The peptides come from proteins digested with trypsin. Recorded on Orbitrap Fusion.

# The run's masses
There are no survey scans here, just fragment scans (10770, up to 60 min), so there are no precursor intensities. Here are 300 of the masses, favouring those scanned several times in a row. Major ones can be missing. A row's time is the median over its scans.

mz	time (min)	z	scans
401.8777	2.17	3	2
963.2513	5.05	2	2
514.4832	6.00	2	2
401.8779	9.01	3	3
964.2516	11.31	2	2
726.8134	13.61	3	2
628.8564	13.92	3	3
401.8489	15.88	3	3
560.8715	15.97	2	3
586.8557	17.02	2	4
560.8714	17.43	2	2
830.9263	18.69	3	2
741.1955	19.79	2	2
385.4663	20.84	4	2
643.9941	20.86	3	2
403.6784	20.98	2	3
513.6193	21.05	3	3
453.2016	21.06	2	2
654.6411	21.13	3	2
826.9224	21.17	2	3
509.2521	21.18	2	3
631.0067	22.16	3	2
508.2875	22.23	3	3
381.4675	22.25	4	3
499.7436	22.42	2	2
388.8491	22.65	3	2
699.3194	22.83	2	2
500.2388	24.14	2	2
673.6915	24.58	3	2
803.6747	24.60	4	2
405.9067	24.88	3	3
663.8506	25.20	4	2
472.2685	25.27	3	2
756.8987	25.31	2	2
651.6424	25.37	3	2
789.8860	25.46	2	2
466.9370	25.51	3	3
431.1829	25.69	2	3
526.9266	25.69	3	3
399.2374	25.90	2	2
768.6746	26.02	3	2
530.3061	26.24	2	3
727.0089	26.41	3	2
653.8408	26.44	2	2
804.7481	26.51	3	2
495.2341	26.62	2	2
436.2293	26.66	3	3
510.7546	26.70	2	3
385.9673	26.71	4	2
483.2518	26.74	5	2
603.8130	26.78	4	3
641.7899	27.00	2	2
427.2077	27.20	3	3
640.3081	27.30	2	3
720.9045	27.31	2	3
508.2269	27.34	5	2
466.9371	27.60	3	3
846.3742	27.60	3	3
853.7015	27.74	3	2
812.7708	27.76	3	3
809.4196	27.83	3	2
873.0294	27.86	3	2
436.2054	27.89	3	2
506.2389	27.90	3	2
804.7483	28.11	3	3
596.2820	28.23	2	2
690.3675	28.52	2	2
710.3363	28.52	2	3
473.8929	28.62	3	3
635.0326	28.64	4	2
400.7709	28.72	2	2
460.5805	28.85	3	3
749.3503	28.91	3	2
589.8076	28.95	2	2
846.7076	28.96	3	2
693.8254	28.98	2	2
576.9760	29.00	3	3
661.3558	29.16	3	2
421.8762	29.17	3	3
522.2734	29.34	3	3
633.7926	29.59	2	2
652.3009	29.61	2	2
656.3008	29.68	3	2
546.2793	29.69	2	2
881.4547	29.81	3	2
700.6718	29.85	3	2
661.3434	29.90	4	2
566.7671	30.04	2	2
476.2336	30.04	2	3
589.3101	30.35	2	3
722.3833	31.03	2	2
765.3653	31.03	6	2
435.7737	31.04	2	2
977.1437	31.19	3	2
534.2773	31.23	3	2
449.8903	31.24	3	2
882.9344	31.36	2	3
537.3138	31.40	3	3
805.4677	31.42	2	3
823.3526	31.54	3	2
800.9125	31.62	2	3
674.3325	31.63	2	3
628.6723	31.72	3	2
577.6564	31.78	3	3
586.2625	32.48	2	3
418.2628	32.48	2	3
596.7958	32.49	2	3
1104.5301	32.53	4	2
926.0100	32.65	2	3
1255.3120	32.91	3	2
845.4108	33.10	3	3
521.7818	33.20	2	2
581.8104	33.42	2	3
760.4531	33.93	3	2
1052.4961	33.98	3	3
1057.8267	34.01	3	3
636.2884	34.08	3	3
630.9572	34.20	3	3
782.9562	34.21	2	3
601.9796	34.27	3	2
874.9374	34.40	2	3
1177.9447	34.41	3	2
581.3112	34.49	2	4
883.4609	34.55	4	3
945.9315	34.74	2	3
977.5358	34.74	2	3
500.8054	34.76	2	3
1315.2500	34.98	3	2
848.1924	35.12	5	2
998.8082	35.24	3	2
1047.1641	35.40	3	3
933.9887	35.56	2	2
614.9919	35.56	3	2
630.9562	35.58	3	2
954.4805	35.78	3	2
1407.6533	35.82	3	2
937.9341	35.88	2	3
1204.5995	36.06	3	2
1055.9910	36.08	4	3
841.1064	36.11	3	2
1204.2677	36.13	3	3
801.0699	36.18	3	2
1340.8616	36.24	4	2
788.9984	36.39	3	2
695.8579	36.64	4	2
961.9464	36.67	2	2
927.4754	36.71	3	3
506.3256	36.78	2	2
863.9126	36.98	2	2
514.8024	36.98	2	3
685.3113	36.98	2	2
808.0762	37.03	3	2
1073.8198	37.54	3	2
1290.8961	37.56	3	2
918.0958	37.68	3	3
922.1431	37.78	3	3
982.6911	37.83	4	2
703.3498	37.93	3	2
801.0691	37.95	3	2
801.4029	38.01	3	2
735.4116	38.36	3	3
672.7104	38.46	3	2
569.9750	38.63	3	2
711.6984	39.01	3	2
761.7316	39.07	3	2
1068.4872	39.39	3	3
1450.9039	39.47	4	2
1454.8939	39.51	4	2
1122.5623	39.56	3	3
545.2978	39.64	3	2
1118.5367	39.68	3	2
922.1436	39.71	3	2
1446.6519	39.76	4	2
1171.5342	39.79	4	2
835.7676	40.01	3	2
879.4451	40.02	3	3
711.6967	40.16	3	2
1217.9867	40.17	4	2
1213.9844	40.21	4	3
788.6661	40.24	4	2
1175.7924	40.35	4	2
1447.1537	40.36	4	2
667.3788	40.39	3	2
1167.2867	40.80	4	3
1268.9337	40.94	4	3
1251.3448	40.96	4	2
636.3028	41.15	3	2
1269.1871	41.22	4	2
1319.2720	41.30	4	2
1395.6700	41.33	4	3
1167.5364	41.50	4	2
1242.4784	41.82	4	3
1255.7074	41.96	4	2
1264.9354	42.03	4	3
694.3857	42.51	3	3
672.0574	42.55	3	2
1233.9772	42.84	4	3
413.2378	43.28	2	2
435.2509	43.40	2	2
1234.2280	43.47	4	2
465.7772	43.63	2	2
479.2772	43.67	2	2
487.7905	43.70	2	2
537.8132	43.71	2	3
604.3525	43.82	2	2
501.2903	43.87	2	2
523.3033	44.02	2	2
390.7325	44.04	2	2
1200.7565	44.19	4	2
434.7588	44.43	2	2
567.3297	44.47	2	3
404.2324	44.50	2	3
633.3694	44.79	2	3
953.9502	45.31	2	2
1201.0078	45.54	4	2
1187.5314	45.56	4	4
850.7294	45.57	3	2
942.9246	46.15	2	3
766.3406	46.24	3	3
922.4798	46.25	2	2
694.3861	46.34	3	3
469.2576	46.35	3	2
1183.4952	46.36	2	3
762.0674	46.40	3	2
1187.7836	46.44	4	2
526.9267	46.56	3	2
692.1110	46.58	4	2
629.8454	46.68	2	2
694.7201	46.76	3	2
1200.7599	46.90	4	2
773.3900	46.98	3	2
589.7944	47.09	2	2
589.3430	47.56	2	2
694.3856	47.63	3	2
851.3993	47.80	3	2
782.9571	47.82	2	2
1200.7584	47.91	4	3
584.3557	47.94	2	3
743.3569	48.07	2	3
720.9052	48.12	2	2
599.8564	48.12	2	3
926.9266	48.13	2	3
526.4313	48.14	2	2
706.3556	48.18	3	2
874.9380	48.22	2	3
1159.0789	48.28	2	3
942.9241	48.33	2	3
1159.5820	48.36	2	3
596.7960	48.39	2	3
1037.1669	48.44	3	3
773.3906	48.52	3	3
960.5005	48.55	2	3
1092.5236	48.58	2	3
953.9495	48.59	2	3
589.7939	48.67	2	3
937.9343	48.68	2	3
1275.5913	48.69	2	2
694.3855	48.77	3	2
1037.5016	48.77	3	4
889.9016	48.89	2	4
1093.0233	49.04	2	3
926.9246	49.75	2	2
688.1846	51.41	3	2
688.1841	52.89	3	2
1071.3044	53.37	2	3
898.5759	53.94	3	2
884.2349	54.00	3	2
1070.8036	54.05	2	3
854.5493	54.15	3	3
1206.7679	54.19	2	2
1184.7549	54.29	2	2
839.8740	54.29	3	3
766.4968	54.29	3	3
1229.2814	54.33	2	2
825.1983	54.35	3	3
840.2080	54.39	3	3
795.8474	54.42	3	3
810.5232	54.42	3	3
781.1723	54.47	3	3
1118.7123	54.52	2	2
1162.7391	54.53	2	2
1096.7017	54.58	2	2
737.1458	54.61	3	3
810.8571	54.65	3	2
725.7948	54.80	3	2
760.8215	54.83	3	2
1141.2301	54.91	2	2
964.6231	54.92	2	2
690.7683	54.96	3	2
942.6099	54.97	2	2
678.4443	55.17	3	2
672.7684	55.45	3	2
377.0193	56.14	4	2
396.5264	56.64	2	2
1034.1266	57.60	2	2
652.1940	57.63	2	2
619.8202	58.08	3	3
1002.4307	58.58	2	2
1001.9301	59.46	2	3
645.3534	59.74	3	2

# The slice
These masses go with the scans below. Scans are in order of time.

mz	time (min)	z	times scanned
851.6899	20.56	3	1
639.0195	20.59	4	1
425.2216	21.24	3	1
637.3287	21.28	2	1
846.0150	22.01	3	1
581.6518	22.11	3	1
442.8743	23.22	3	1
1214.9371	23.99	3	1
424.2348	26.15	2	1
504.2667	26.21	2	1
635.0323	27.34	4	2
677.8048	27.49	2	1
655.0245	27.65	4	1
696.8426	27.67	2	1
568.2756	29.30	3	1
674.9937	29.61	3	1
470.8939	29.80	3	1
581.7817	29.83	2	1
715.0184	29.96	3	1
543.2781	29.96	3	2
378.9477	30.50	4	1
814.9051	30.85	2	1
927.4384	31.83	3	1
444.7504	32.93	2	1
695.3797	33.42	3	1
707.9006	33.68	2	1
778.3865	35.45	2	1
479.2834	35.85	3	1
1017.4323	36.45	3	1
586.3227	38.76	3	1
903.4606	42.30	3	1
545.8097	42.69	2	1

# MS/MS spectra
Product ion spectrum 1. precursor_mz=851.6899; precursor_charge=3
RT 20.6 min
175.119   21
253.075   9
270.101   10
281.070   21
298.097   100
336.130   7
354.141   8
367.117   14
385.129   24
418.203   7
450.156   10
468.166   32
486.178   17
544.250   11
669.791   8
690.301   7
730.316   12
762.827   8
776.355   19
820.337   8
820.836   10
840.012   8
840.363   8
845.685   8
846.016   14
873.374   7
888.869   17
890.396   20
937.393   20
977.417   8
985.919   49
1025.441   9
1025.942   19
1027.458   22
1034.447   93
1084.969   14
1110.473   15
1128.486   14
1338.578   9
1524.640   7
Interpretation: C[Carbamidomethyl]HSTPPPHDADSSHHNGTAEQDR (99%)
What each peak is:
- y1, 175.119
- a2, 270.101
- b2, 298.097
- b3-H2O, 367.117
- b3, 385.129
- y3, 418.203
- b4-H2O, 468.166
- b4, 486.178
- int(PPPHD), 544.250
- y12++, 669.791
- y14++, 762.827
- y7, 776.355
- y15++, 820.337
- y15++ iso1, 820.836
- precursor-H2O+++, 845.685
- precursor-NH3+++, 846.016
- y8-NH3, 873.374
- y16++, 888.869
- y8, 890.396
- y17++, 937.393
- y18++, 985.919
- y19-H2O++, 1025.441
- y19-NH3++, 1025.942
- y9, 1027.458
- y19++, 1034.447
- y20++, 1084.969
- y21++, 1128.486
- y12, 1338.578
- y14, 1524.640

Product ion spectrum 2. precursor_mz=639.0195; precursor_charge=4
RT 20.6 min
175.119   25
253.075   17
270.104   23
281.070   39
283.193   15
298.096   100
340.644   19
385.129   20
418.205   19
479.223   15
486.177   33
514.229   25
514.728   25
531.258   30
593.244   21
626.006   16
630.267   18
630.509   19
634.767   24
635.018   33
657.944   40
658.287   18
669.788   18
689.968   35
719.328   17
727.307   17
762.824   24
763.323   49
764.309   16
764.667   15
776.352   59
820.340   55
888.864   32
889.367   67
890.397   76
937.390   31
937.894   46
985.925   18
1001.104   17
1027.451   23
The same neutral mass as scan 1, at another charge and at about the same time. Shared peaks include scan 1's y8, y9, y12++, y14++, y15++, y16++, y17++ and y18++.
Interpretation: C[Carbamidomethyl]HSTPPPHDADSSHHNGTAEQDR (99%)
What each peak is:
- y1, 175.119
- a2, 270.104
- b2, 298.096
- b6++, 340.644
- b3, 385.129
- y3, 418.205
- b4, 486.177
- y9++, 514.229
- y9++ iso1, 514.728
- b16+++, 593.244
- precursor-NH3++++, 634.767
- precursor-NH3++++ iso1, 635.018
- y12++, 669.788
- y19+++, 689.968
- y6, 719.328
- y13++, 727.307
- y14++, 762.824
- y7, 776.352
- y15++, 820.340
- y16++, 888.864
- b16++, 889.367
- y8, 890.397
- y17++, 937.390
- y17++ iso1, 937.894
- y18++, 985.925
- y9, 1027.451

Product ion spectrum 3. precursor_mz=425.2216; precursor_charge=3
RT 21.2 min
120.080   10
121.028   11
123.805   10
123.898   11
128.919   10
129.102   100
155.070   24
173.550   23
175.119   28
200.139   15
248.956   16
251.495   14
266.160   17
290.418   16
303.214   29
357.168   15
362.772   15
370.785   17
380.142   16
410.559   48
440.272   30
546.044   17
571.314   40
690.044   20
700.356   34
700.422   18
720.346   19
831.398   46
Interpretation: SKQVMEMHKR (98%)
What each peak is:
- y1, 175.119
- y2, 303.214
- y3, 440.272
- y4, 571.314
- y5, 700.356
- y6, 831.398

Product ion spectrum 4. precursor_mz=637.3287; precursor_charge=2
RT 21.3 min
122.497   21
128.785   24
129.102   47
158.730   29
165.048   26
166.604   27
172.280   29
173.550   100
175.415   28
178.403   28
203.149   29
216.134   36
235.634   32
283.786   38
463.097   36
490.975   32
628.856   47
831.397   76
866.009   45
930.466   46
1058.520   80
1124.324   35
Interpretation: SKQVMEMHKR (90%)
What each peak is:
- b2, 216.134
- y6, 831.397
- y7, 930.466
- y8, 1058.520

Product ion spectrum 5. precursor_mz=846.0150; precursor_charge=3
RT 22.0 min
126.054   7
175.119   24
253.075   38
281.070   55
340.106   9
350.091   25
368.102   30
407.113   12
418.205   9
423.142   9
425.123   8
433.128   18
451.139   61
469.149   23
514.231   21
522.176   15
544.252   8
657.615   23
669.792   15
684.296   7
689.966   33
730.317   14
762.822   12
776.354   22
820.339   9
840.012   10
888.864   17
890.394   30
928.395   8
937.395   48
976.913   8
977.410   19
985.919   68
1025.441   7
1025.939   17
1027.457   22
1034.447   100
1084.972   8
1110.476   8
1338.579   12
Compared with scan 1, the neutral mass is about 17.02 Da lighter. Shared peaks include scan 1's y12++, y14++, y15++, y16++, y17++, y18++, y19++ and y20++. Shifted by that mass: scan 1's b2 to 281.070, b3 to 368.102, b4 to 469.149.
Interpretation: C[Pyro-carbamidomethyl]HSTPPPHDADSSHHNGTAEQDR (75%) or something else (25%)
What each peak is:
- y1, 175.119
- a2, 253.075
- b2, 281.070
- a3, 340.106
- b3-H2O, 350.091
- b3, 368.102
- y3, 418.205
- b4-H2O, 451.139
- b4, 469.149
- y9++, 514.231
- int(PPPHD), 544.252
- y12++, 669.792
- y14++, 762.822
- y7, 776.354
- y15++, 820.339
- precursor-H2O+++, 840.012
- y16++, 888.864
- y8, 890.394
- y17-H2O++, 928.395
- y17++, 937.395
- y18-H2O++, 976.913
- y18-NH3++, 977.410
- y18++, 985.919
- y19-H2O++, 1025.441
- y19-NH3++, 1025.939
- y9, 1027.457
- y19++, 1034.447
- y20++, 1084.972
- y12, 1338.579

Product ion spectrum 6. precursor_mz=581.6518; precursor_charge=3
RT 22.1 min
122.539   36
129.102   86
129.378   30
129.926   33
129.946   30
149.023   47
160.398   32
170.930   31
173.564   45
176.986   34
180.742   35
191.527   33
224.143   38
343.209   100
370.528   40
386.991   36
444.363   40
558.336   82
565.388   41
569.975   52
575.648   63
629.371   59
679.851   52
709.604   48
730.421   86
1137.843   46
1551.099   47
Interpretation: KKQEELEQTASKPAR (90%)
What each peak is:
- b2++, 129.102
- y3, 343.209
- y5, 558.336
- precursor-H2O+++, 575.648
- y6, 629.371
- y12++, 679.851
- y7, 730.421

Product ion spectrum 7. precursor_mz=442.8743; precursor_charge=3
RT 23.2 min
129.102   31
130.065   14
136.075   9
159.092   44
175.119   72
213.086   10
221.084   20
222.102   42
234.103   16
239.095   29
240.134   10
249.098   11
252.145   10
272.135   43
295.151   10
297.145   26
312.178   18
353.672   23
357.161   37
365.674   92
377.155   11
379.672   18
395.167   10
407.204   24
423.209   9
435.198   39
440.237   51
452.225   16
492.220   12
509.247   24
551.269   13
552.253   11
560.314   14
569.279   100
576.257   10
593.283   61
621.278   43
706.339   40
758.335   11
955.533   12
Interpretation: RDYWHEQHR (99%)
What each peak is:
- Imm-Y, 136.075
- Imm-W, 159.092
- y1, 175.119
- b2, 272.135
- y2-NH3, 295.151
- y2, 312.178
- y5++, 353.672
- int(HEQ-H2O), 377.155
- b5++, 379.672
- int(HEQ), 395.167
- a3, 407.204
- y3-NH3, 423.209
- b3, 435.198
- y3, 440.237
- y4-H2O, 551.269
- y4-NH3, 552.253
- y4, 569.279
- a4, 593.283
- b4, 621.278
- y5, 706.339
- b5, 758.335

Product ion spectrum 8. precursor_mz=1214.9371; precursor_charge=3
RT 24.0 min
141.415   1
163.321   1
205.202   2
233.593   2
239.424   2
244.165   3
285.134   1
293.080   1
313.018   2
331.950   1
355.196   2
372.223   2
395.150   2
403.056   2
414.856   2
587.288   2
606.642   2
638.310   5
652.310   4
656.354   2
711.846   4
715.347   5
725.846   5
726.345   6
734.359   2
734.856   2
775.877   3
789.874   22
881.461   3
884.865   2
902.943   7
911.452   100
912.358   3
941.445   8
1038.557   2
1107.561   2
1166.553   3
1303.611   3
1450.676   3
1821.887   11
Interpretation: unidentified

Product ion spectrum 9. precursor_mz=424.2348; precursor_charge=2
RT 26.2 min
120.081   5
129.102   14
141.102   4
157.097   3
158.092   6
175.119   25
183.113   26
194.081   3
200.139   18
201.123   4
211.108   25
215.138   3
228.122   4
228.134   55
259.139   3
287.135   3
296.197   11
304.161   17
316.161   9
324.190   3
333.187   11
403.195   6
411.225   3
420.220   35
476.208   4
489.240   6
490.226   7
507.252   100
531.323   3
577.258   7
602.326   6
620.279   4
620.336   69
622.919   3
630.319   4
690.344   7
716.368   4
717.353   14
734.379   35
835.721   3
Interpretation: LNISSGTR (99%)
What each peak is:
- y1-NH3, 158.092
- y1, 175.119
- int(IS-H2O), 183.113
- a2, 200.139
- int(IS), 201.123
- b2-NH3, 211.108
- b2, 228.134
- y2-NH3, 259.139
- y3-NH3, 316.161
- b3-NH3, 324.190
- y3, 333.187
- y4-NH3, 403.195
- b4-NH3, 411.225
- y4, 420.220
- y5-H2O, 489.240
- y5-NH3, 490.226
- y5, 507.252
- y6-H2O, 602.326
- y6, 620.336
- y7-H2O, 716.368
- y7-NH3, 717.353
- y7, 734.379

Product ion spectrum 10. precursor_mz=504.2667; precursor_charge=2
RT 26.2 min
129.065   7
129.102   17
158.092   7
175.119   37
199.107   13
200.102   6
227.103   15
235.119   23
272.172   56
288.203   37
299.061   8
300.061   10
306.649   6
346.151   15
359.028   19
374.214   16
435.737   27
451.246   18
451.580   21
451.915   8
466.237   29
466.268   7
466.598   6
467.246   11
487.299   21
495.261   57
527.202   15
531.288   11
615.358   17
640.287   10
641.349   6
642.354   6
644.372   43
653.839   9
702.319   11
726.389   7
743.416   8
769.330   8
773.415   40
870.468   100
Interpretation: HPEINELR (99%)
What each peak is:
- y1-NH3, 158.092
- y1, 175.119
- int(PE-CO), 199.107
- int(PE), 227.103
- b2, 235.119
- y2, 288.203
- b3-H2O, 346.151
- y7++, 435.737
- precursor-H2O++, 495.261
- y4, 531.288
- y5, 644.372
- b6-H2O, 702.319
- y6, 773.415
- y7, 870.468

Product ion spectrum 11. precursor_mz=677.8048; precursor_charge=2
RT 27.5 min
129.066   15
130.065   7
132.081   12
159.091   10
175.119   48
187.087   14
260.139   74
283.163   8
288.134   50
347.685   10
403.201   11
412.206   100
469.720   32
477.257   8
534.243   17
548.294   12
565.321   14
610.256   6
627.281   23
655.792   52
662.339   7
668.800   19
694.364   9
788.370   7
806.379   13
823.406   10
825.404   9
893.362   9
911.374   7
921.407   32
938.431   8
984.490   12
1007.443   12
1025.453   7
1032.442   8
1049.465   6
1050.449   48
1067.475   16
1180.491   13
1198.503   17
Interpretation: TWEDEEAYRR (99%)
What each peak is:
- Imm-W, 159.091
- y1, 175.119
- a2, 260.139
- b2, 288.134
- y5++, 347.685
- y6-H2O++, 403.201
- y6++, 412.206
- y7++, 469.720
- y3-NH3, 477.257
- y8++, 534.243
- y4-NH3, 548.294
- y4, 565.321
- y9++, 627.281
- precursor-H2O++, 668.800
- y5, 694.364
- y6-NH3, 806.379
- y6, 823.406
- y7-NH3, 921.407
- y7, 938.431
- y8-H2O, 1049.465
- y8-NH3, 1050.449
- y8, 1067.475
- b9, 1180.491

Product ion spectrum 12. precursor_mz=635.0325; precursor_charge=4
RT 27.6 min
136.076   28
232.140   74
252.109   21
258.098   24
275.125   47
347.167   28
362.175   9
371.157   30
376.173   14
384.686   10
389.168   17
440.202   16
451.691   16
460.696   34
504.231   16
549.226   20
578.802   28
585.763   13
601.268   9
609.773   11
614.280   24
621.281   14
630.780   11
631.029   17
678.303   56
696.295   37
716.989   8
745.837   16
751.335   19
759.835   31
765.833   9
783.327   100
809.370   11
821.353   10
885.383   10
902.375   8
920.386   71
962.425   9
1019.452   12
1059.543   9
Interpretation: HHNPQHQQYANYVHSFSDDGR (99%)
What each peak is:
- Imm-Y, 136.076
- y2, 232.140
- int(HN), 252.109
- b2, 275.125
- y3, 347.167
- b3-H2O, 371.157
- b6++, 376.173
- b3, 389.168
- b7++, 440.202
- y8-H2O++, 451.691
- y8++, 460.696
- b8++, 504.231
- y5, 549.226
- b9++, 585.763
- b5, 614.280
- b10++, 621.281
- precursor-NH3++++, 630.780
- precursor-NH3++++ iso1, 631.029
- b11++, 678.303
- y6, 696.295
- y18+++, 716.989
- b6, 751.335
- b12++, 759.835
- y13++, 765.833
- y7, 783.327
- b13++, 809.370
- y14-NH3++, 821.353
- y15-NH3++, 885.383
- y8-H2O, 902.375
- y8, 920.386
- y16++, 962.425
- y9, 1019.452

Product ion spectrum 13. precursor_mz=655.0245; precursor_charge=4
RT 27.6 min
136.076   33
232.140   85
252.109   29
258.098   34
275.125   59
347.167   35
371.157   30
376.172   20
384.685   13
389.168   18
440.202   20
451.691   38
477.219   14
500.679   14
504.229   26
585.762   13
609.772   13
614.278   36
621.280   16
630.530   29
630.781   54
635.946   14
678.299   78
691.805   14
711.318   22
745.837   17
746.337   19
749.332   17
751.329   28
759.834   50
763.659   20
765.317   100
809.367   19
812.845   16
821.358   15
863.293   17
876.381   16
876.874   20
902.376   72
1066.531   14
Compared with scan 12, this peptide measures about 79.97 Da heavier. Shared peaks include that scan's b8++, b9++, b10++, b11++, b12++, b13++, y2 and y3. Shifted by that mass, divided by the ion's charge: that scan's y7 to 863.293, y8++ to 500.679.
Interpretation: HHNPQHQQYANYVHSFS[Phospho]DDGR (75%) or HHNPQHQQYANYVHS[Phospho]FSDDGR (25%)
What each peak is under the best match:
- Imm-Y, 136.076
- y2, 232.140
- int(HN), 252.109
- b2, 275.125
- y3, 347.167
- b3-H2O, 371.157
- b6++, 376.172
- b3, 389.168
- b7++, 440.202
- y8-H3PO4++, 451.691
- int(HNPQ), 477.219
- y8++, 500.679
- b8++, 504.229
- b9++, 585.762
- b5, 614.278
- b10++, 621.280
- precursor-H3PO4++++, 630.530
- precursor-H3PO4++++ iso1, 630.781
- b11++, 678.299
- b6, 751.329
- b12++, 759.834
- y7-H3PO4, 765.317
- b13++, 809.367
- y7, 863.293
- y8-H3PO4, 902.376

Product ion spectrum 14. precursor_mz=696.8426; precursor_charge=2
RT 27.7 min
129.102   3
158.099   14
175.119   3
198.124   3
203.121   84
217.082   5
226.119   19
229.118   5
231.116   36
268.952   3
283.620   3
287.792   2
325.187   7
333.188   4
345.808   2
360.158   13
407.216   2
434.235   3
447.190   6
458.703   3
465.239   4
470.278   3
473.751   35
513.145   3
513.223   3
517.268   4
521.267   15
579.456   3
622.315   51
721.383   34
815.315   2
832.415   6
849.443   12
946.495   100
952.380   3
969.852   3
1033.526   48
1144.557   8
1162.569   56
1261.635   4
Interpretation: MVESPQVTSTTGR (99%)
What each peak is:
- y1, 175.119
- int(PQ-CO), 198.124
- a2, 203.121
- int(ES), 217.082
- int(PQ), 226.119
- int(VE), 229.118
- b2, 231.116
- int(PQV), 325.187
- y3, 333.188
- b3, 360.158
- y4, 434.235
- b4, 447.190
- y9-NH3++, 465.239
- y9++, 473.751
- y10++, 517.268
- y5, 521.267
- y6, 622.315
- y7, 721.383
- y8-NH3, 832.415
- y8, 849.443
- y9, 946.495
- y10, 1033.526
- y11-H2O, 1144.557
- y11, 1162.569
- y12, 1261.635

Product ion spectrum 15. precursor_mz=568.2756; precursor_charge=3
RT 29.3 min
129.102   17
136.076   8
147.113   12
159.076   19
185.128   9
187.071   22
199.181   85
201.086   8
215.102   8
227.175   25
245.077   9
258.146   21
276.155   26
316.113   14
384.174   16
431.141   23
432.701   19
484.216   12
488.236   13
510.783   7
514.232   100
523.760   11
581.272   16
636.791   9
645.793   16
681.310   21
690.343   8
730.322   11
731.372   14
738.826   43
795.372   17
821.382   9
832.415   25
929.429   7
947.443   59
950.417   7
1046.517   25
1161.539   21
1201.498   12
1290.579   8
Interpretation: LLDAEDVDTSRPDEK (99%)
What each peak is:
- y1-H2O, 129.102
- y1, 147.113
- int(DA-CO), 159.076
- int(DA), 187.071
- a2, 199.181
- int(AE), 201.086
- int(DV), 215.102
- b2, 227.175
- int(ED), 245.077
- y2-H2O, 258.146
- y2, 276.155
- int(DAE), 316.113
- int(DAED), 431.141
- y4, 488.236
- y9++, 523.760
- y10++, 581.272
- y11-H2O++, 636.791
- y11++, 645.793
- y12++, 681.310
- y6, 731.372
- y13++, 738.826
- y14++, 795.372
- y7, 832.415
- y8-H2O, 929.429
- y8, 947.443
- y9, 1046.517
- y10, 1161.539
- y11, 1290.579

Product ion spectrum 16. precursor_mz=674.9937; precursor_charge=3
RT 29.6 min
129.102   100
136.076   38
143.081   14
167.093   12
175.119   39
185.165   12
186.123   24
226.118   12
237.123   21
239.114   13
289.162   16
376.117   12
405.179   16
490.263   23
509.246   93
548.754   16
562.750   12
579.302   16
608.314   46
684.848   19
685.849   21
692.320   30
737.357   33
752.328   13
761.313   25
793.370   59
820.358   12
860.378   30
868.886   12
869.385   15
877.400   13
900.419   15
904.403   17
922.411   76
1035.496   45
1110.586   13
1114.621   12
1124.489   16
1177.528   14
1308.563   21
Interpretation: AADKMEDVKIETSDISDR (99%)
What each peak is:
- b2, 143.081
- y1, 175.119
- y4-NH3++, 237.123
- int(MED), 376.117
- y4, 490.263
- y9-H2O++, 509.246
- y6, 692.320
- b7, 761.313
- y7, 793.370
- b8, 860.378
- y8-H2O, 904.403
- y8, 922.411
- y9, 1035.496

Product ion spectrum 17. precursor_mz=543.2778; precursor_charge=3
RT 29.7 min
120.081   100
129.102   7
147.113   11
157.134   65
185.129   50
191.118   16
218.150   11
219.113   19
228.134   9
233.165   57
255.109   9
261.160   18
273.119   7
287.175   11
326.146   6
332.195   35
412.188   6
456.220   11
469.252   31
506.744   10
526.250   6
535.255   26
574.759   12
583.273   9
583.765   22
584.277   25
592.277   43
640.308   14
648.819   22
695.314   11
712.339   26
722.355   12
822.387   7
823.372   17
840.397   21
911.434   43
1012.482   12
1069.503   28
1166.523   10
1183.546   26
Interpretation: LAFLNGTAQQDHNAK (99%)
What each peak is:
- Imm-F, 120.081
- y1-H2O, 129.102
- y1, 147.113
- a2, 157.134
- b2, 185.129
- int(AF-CO), 191.118
- y2, 218.150
- int(AF), 219.113
- int(LN), 228.134
- int(FL-CO), 233.165
- int(NGT-H2O), 255.109
- int(FL), 261.160
- int(NGT), 273.119
- b3, 332.195
- y7-NH3++, 412.188
- y8++, 456.220
- y4, 469.252
- y9++, 506.744
- y10-H2O++, 526.250
- y10++, 535.255
- y11-H2O++, 583.273
- y11-NH3++, 583.765
- y5, 584.277
- y11++, 592.277
- b12-NH3++, 640.308
- b12++, 648.819
- y6-NH3, 695.314
- y6, 712.339
- y13++, 722.355
- y7-H2O, 822.387
- y7-NH3, 823.372
- y7, 840.397
- y8, 911.434
- y9, 1012.482
- y10, 1069.503
- y11-NH3, 1166.523
- y11, 1183.546

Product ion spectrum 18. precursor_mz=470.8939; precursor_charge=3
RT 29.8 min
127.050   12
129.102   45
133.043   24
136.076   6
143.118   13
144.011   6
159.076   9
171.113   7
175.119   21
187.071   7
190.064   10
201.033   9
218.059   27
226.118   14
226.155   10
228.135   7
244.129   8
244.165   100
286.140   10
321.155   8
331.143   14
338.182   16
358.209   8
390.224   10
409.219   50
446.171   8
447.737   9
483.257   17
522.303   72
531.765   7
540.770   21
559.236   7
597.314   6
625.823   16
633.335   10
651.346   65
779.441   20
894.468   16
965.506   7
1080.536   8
Interpretation: C[Carbamidomethyl]GLDADKELAYR (99%)
What each peak is:
- a1, 133.043
- Imm-Y, 136.076
- int(GL-CO), 143.118
- int(DA-CO), 159.076
- int(GL), 171.113
- y1, 175.119
- int(DA), 187.071
- a2, 190.064
- b2, 218.059
- int(DK), 244.129
- int(GLD), 286.140
- y2-NH3, 321.155
- b3, 331.143
- y2, 338.182
- y6++, 390.224
- y3, 409.219
- b4, 446.171
- y7++, 447.737
- y8++, 483.257
- y4, 522.303
- y9-H2O++, 531.765
- y9++, 540.770
- y10++, 597.314
- y11++, 625.823
- y5-H2O, 633.335
- y5, 651.346
- y6, 779.441
- y7, 894.468
- y8, 965.506
- y9, 1080.536

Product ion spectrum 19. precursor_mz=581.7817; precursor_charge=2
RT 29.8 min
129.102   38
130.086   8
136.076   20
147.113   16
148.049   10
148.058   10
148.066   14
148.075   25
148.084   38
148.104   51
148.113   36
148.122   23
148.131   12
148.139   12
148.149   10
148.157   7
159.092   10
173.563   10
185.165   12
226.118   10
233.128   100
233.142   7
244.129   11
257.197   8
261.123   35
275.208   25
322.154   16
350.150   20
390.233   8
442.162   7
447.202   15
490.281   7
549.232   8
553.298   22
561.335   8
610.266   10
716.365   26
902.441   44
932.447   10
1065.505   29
Interpretation: PYWYYDKK (99%)
What each peak is:
- y1-H2O, 129.102
- y1-NH3, 130.086
- Imm-Y, 136.076
- y1, 147.113
- Imm-W, 159.092
- a2, 233.128
- int(DK), 244.129
- y2-H2O, 257.197
- b2, 261.123
- y2, 275.208
- int(YW-CO), 322.154
- int(YW), 350.150
- y3, 390.233
- int(YYD), 442.162
- b3, 447.202
- y4, 553.298
- b4, 610.266
- y5, 716.365
- y6, 902.441
- y7, 1065.505

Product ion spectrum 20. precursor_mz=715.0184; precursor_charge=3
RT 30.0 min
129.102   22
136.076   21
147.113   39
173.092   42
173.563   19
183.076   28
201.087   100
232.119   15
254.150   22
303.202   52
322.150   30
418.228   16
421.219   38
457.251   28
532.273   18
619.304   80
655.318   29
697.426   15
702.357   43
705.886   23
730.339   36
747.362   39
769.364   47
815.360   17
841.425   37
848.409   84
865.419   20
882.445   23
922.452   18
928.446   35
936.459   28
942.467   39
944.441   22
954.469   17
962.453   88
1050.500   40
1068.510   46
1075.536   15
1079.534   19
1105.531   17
Interpretation: EAVPSHVYANLNTQSNDGVK (99%)
What each peak is:
- y1-H2O, 129.102
- Imm-Y, 136.076
- y1, 147.113
- a2, 173.092
- b2-H2O, 183.076
- b2, 201.087
- y3, 303.202
- int(PSH), 322.150
- y4, 418.228
- int(VPSH), 421.219
- y5, 532.273
- y6, 619.304
- int(PSHVYA), 655.318
- b7-H2O, 702.357
- y7-NH3, 730.339
- y7, 747.362
- y8, 848.409
- b8-H2O, 865.419
- y17++, 922.452
- b9-H2O, 936.459
- y9-H2O, 944.441
- b9, 954.469
- y9, 962.453
- b10-H2O, 1050.500
- b10, 1068.510
- y10, 1075.536

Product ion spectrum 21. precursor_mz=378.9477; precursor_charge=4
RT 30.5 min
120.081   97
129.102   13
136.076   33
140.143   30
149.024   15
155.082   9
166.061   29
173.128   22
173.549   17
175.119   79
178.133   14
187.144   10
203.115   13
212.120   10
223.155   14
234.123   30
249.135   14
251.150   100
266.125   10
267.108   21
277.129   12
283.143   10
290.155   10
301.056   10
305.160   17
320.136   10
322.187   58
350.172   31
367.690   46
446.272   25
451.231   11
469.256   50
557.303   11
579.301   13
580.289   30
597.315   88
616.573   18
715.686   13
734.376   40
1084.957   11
Interpretation: LHEANTLHQFFR (99%)
What each peak is:
- Imm-F, 120.081
- y1, 175.119
- a2, 223.155
- b2, 251.150
- int(HQ), 266.125
- int(HE), 267.108
- b5++, 283.143
- y2-NH3, 305.160
- y2, 322.187
- y5++, 367.690
- b4, 451.231
- y3, 469.256
- y4-H2O, 579.301
- y4-NH3, 580.289
- y4, 597.315
- y5, 734.376

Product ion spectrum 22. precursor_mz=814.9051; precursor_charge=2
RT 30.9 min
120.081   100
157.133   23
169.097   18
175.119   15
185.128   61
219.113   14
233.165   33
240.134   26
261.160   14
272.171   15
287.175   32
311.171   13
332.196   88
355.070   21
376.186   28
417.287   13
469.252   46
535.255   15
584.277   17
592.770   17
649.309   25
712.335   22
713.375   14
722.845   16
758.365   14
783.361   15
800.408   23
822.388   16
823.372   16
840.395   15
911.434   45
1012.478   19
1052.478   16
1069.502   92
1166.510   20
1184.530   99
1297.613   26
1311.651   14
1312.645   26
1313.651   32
Against scan 17, this peptide measures about 0.98 Da heavier. The peaks in common include scan 17's y4, y5, y6, y7, y8, y9, y10 and y10++. Shifted by that mass, divided by the ion's charge: scan 17's b12++ to 649.309, y11 to 1184.530, y11++ to 592.770, y13++ to 722.845.
Interpretation: LAFLN[Deamidated]GTAQQDHNAK (99%)
What each peak is:
- Imm-F, 120.081
- a2, 157.133
- b2, 185.128
- int(AF), 219.113
- int(FL-CO), 233.165
- int(FL), 261.160
- b3, 332.196
- int(FLN[Deamidated]), 376.186
- y4, 469.252
- y10++, 535.255
- y5, 584.277
- y11++, 592.770
- b12++, 649.309
- y6, 712.335
- y13++, 722.845
- y14++, 758.365
- y7-H2O, 822.388
- y7-NH3, 823.372
- y7, 840.395
- y8, 911.434
- y9, 1012.478
- y10-NH3, 1052.478
- y10, 1069.502
- y11-H2O, 1166.510
- y11, 1184.530
- b12, 1297.613

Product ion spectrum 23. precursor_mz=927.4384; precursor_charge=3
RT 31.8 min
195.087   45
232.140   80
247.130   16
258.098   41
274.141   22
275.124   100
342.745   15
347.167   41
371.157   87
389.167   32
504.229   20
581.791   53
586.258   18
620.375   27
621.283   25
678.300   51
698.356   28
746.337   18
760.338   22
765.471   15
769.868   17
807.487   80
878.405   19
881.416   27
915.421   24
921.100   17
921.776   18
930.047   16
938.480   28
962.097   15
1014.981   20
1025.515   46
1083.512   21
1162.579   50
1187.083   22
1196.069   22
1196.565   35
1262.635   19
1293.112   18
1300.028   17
Interpretation: unassigned

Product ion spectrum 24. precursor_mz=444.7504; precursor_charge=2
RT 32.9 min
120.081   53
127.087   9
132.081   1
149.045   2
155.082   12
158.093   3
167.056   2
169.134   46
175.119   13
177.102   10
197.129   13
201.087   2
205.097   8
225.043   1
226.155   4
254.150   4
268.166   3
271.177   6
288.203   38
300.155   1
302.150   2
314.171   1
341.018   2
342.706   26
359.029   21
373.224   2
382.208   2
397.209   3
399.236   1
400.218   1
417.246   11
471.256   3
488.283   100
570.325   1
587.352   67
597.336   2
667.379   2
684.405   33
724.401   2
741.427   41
Interpretation: FGPVAELR (99%)
What each peak is:
- Imm-F, 120.081
- int(GP-CO), 127.087
- int(GP), 155.082
- y1-NH3, 158.093
- int(PV-CO), 169.134
- y1, 175.119
- a2, 177.102
- int(PV), 197.129
- int(AE), 201.087
- b2, 205.097
- int(GPV), 254.150
- int(PVA), 268.166
- y2-NH3, 271.177
- y2, 288.203
- int(VAE), 300.155
- b3, 302.150
- int(AEL), 314.171
- y6++, 342.706
- int(PVAE), 397.209
- y3-H2O, 399.236
- y3-NH3, 400.218
- y3, 417.246
- y4-NH3, 471.256
- y4, 488.283
- y5-NH3, 570.325
- y5, 587.352
- y6-NH3, 667.379
- y6, 684.405
- y7-NH3, 724.401
- y7, 741.427

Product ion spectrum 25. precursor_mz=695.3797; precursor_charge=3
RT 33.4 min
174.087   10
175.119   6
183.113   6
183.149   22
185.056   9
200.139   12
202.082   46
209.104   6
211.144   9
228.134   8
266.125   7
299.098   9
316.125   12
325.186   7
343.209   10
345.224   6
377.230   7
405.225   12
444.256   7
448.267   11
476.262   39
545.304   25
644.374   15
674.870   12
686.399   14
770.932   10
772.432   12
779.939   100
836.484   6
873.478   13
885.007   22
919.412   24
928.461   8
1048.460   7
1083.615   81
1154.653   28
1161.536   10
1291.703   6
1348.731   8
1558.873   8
Interpretation: NSNPIPLGHAPLTQVTTPAR (99%)
What each peak is:
- a2, 174.087
- y1, 175.119
- int(PI-CO), 183.149
- b2-NH3, 185.056
- int(QV-CO), 200.139
- b2, 202.082
- int(HA), 209.104
- int(PI), 211.144
- int(QV), 228.134
- int(GHA), 266.125
- b3-NH3, 299.098
- b3, 316.125
- int(NPI), 325.186
- y3, 343.209
- int(PLGH), 405.225
- y4, 444.256
- int(PLGHA), 476.262
- y5, 545.304
- y6, 644.374
- y13++, 674.870
- y15-H2O++, 770.932
- y7, 772.432
- y15++, 779.939
- y16++, 836.484
- y8, 873.478
- y17++, 885.007
- y10, 1083.615
- y11, 1154.653
- y12, 1291.703
- y13, 1348.731
- y15, 1558.873

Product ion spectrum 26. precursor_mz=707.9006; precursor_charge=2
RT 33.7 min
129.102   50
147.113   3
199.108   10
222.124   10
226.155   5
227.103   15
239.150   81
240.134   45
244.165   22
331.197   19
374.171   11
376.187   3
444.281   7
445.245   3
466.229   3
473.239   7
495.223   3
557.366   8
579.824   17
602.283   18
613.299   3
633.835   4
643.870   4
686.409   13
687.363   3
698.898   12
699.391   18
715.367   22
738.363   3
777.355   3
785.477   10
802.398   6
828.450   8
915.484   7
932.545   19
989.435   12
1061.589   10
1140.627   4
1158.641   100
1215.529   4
Interpretation: QKPEFVEIISPK (99%)
What each peak is:
- y1-H2O, 129.102
- y1, 147.113
- int(PE-CO), 199.108
- y2-H2O, 226.155
- int(PE), 227.103
- b2-H2O, 239.150
- b2-NH3, 240.134
- y2, 244.165
- y3, 331.197
- int(PEF), 374.171
- int(EFV), 376.187
- y4, 444.281
- b4-NH3, 466.229
- int(PEFV), 473.239
- y5, 557.366
- y10++, 579.824
- int(PEFVE), 602.283
- b5-NH3, 613.299
- y11++, 643.870
- y6, 686.409
- precursor-H2O++, 698.898
- precursor-NH3++, 699.391
- int(PEFVEI), 715.367
- y7, 785.477
- y8, 932.545
- y9, 1061.589
- y10-H2O, 1140.627
- y10, 1158.641

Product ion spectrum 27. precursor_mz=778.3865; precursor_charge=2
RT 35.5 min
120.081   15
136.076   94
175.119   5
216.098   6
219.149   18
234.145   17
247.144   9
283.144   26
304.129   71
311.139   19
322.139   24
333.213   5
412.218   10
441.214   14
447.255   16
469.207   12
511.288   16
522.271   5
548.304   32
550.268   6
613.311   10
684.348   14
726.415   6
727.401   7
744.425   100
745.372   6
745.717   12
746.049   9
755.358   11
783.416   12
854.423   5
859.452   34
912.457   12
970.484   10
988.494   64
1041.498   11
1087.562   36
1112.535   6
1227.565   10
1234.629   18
Interpretation: GTYFVEDPVTNVSK (99%)
What each peak is:
- Imm-F, 120.081
- Imm-Y, 136.076
- int(TN), 216.098
- int(FV-CO), 219.149
- y2, 234.145
- int(FV), 247.144
- int(YF-CO), 283.144
- b3-H2O, 304.129
- int(YF), 311.139
- b3, 322.139
- y3, 333.213
- int(PVTN), 412.218
- a4, 441.214
- y4, 447.255
- b4, 469.207
- int(PVTNV), 511.288
- y5, 548.304
- b5-H2O, 550.268
- y7-H2O, 726.415
- y7-NH3, 727.401
- y7, 744.425
- y8, 859.452
- y9-H2O, 970.484
- y9, 988.494
- y10, 1087.562
- y11, 1234.629

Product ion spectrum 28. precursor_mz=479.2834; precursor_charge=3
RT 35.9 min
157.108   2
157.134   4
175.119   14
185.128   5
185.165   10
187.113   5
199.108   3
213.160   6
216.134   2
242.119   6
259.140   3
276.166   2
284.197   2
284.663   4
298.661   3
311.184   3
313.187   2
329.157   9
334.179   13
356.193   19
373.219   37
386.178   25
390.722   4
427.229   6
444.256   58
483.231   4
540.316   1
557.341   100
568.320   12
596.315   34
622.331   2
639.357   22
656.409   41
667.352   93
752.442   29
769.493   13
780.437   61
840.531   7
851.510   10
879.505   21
Interpretation: RGDGPIALVLAPTR (99%)
What each peak is:
- y1-H2O, 157.108
- int(IA-CO), 157.134
- y1, 175.119
- int(IA), 185.128
- int(LV-CO), 185.165
- y3++, 187.113
- int(PT), 199.108
- int(LV), 213.160
- b5++, 242.119
- y2-NH3, 259.140
- y2, 276.166
- int(ALV), 284.197
- b6++, 298.661
- b3, 329.157
- b7++, 334.179
- y3-NH3, 356.193
- y3, 373.219
- b4, 386.178
- b8++, 390.722
- y4-NH3, 427.229
- y4, 444.256
- b5, 483.231
- y5-NH3, 540.316
- y5, 557.341
- a6, 568.320
- b6, 596.315
- a7, 639.357
- y6, 656.409
- b7, 667.352
- a8, 752.442
- y7, 769.493
- b8, 780.437
- y8, 840.531
- a9, 851.510
- b9, 879.505

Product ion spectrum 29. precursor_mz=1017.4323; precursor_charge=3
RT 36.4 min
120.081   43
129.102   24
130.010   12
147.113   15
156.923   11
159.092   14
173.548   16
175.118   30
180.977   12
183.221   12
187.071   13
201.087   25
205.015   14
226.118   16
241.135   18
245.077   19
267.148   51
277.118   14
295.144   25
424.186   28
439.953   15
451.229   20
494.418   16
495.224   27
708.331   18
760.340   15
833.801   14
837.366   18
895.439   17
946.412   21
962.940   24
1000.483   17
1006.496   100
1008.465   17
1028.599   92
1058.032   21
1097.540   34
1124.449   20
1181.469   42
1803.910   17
Interpretation: FFEALGSGDKDSVAEADEGGDDEQEFER isolated at M+1 (90%)
What each peak is:
- Imm-F, 120.081
- y1, 175.118
- y3++, 226.118
- a2, 267.148
- b2, 295.144
- b3, 424.186
- y3, 451.229
- b4, 495.224
- y5, 708.331
- y6, 837.366
- y9, 1124.449
- y10, 1181.469

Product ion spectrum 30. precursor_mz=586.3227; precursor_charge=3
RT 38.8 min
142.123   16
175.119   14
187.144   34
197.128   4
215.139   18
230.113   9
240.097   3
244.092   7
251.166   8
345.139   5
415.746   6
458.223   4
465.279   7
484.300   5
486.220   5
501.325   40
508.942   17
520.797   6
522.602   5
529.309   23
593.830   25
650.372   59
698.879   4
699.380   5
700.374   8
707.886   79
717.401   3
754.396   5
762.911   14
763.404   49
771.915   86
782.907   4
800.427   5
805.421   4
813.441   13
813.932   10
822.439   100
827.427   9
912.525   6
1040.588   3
Interpretation: ITQDLEQVITDGLRR (99%)
What each peak is:
- y1, 175.119
- a2, 187.144
- b2-H2O, 197.128
- b2, 215.139
- int(TQ), 230.113
- int(QD), 244.092
- y4++, 251.166
- int(TQD), 345.139
- y7++, 415.746
- b4, 458.223
- y8++, 465.279
- y4-NH3, 484.300
- int(QDLE), 486.220
- y4, 501.325
- y9-NH3++, 520.797
- y9++, 529.309
- y10++, 593.830
- y11++, 650.372
- y12-H2O++, 698.879
- y12-H2O++ iso1, 699.380
- y6-NH3, 700.374
- y12++, 707.886
- y6, 717.401
- y13-H2O++, 762.911
- y13-NH3++, 763.404
- y13++, 771.915
- y14-H2O++, 813.441
- y14-NH3++, 813.932
- y14++, 822.439
- y8-NH3, 912.525
- y9-NH3, 1040.588

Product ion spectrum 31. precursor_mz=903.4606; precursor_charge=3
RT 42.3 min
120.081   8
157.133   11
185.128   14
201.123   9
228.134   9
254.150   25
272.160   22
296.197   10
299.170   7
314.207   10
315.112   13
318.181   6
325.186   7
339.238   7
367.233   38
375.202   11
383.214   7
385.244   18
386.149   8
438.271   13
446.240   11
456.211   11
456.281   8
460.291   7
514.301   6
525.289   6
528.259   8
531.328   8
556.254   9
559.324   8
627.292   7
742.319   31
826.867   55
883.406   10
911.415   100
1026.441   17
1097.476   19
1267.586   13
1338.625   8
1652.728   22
Interpretation: ALSLLAGGLFLPGC[Carbamidomethyl]AGLADPC[Carbamidomethyl]EAAHAR (90%)
What each peak is:
- Imm-F, 120.081
- a2, 157.133
- b2, 185.128
- int(LS), 201.123
- int(GGL), 228.134
- b3-H2O, 254.150
- b3, 272.160
- int(LSL-H2O), 296.197
- int(LAGG), 299.170
- int(LSL), 314.207
- int(PGC[Carbamidomethyl]), 315.112
- int(GLF), 318.181
- b4-H2O, 367.233
- int(GGLF), 375.202
- y3, 383.214
- b4, 385.244
- int(PGC[Carbamidomethyl]A), 386.149
- y8++, 456.211
- y5, 525.289
- int(PGC[Carbamidomethyl]AGL), 556.254
- y16++, 826.867
- y17++, 883.406
- y8, 911.415
- y9, 1026.441
- y10, 1097.476
- y12, 1267.586
- y13, 1338.625
- y16, 1652.728

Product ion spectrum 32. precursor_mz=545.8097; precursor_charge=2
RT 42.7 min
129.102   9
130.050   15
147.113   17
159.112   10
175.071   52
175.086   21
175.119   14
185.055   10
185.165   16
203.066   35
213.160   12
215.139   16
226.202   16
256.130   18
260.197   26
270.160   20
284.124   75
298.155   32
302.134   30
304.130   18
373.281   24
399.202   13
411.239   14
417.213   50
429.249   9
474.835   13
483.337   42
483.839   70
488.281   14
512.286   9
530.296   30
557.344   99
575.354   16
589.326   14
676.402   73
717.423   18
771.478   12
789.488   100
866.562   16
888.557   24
Interpretation: DSVLTW[Oxidation]LLK (90%)
What each peak is:
- y1-H2O, 129.102
- y1, 147.113
- a2, 175.071
- b2-H2O, 185.055
- int(VL-CO), 185.165
- b2, 203.066
- int(VL), 213.160
- int(LT), 215.139
- y2, 260.197
- b3-H2O, 284.124
- b3, 302.134
- int(TW[Oxidation]), 304.130
- y3, 373.281
- int(LTW[Oxidation]-H2O), 399.202
- int(LTW[Oxidation]), 417.213
- int(W[Oxidation]LL), 429.249
- int(LTW[Oxidation]L), 530.296
- y4-H2O, 557.344
- y4, 575.354
- y5, 676.402
- y6-H2O, 771.478
- y6, 789.488
- y7, 888.557

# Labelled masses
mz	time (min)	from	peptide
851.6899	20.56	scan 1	C[Carbamidomethyl]HSTPPPHDADSSHHNGTAEQDR
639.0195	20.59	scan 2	C[Carbamidomethyl]HSTPPPHDADSSHHNGTAEQDR
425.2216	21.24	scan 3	SKQVMEMHKR
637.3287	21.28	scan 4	SKQVMEMHKR
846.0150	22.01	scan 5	C[Pyro-carbamidomethyl]HSTPPPHDADSSHHNGTAEQDR (uncertain)
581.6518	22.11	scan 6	KKQEELEQTASKPAR
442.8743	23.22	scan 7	RDYWHEQHR
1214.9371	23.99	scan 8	no label
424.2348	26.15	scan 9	LNISSGTR
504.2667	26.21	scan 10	HPEINELR
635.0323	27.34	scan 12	HHNPQHQQYANYVHSFSDDGR
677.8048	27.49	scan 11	TWEDEEAYRR
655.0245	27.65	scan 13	HHNPQHQQYANYVHSFS[Phospho]DDGR (site uncertain)
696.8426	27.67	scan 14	MVESPQVTSTTGR
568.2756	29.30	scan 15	LLDAEDVDTSRPDEK
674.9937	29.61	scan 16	AADKMEDVKIETSDISDR
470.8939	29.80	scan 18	C[Carbamidomethyl]GLDADKELAYR
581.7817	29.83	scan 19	PYWYYDKK
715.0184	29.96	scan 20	EAVPSHVYANLNTQSNDGVK
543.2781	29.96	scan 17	LAFLNGTAQQDHNAK
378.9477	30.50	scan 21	LHEANTLHQFFR
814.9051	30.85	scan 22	LAFLN[Deamidated]GTAQQDHNAK
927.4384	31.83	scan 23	no label
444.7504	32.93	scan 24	FGPVAELR
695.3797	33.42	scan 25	NSNPIPLGHAPLTQVTTPAR
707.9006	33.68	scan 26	QKPEFVEIISPK
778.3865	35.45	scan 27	GTYFVEDPVTNVSK
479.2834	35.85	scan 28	RGDGPIALVLAPTR
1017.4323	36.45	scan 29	FFEALGSGDKDSVAEADEGGDDEQEFER isolated at M+1
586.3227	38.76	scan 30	ITQDLEQVITDGLRR
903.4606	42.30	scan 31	ALSLLAGGLFLPGC[Carbamidomethyl]AGLADPC[Carbamidomethyl]EAAHAR
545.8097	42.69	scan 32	DSVLTW[Oxidation]LLK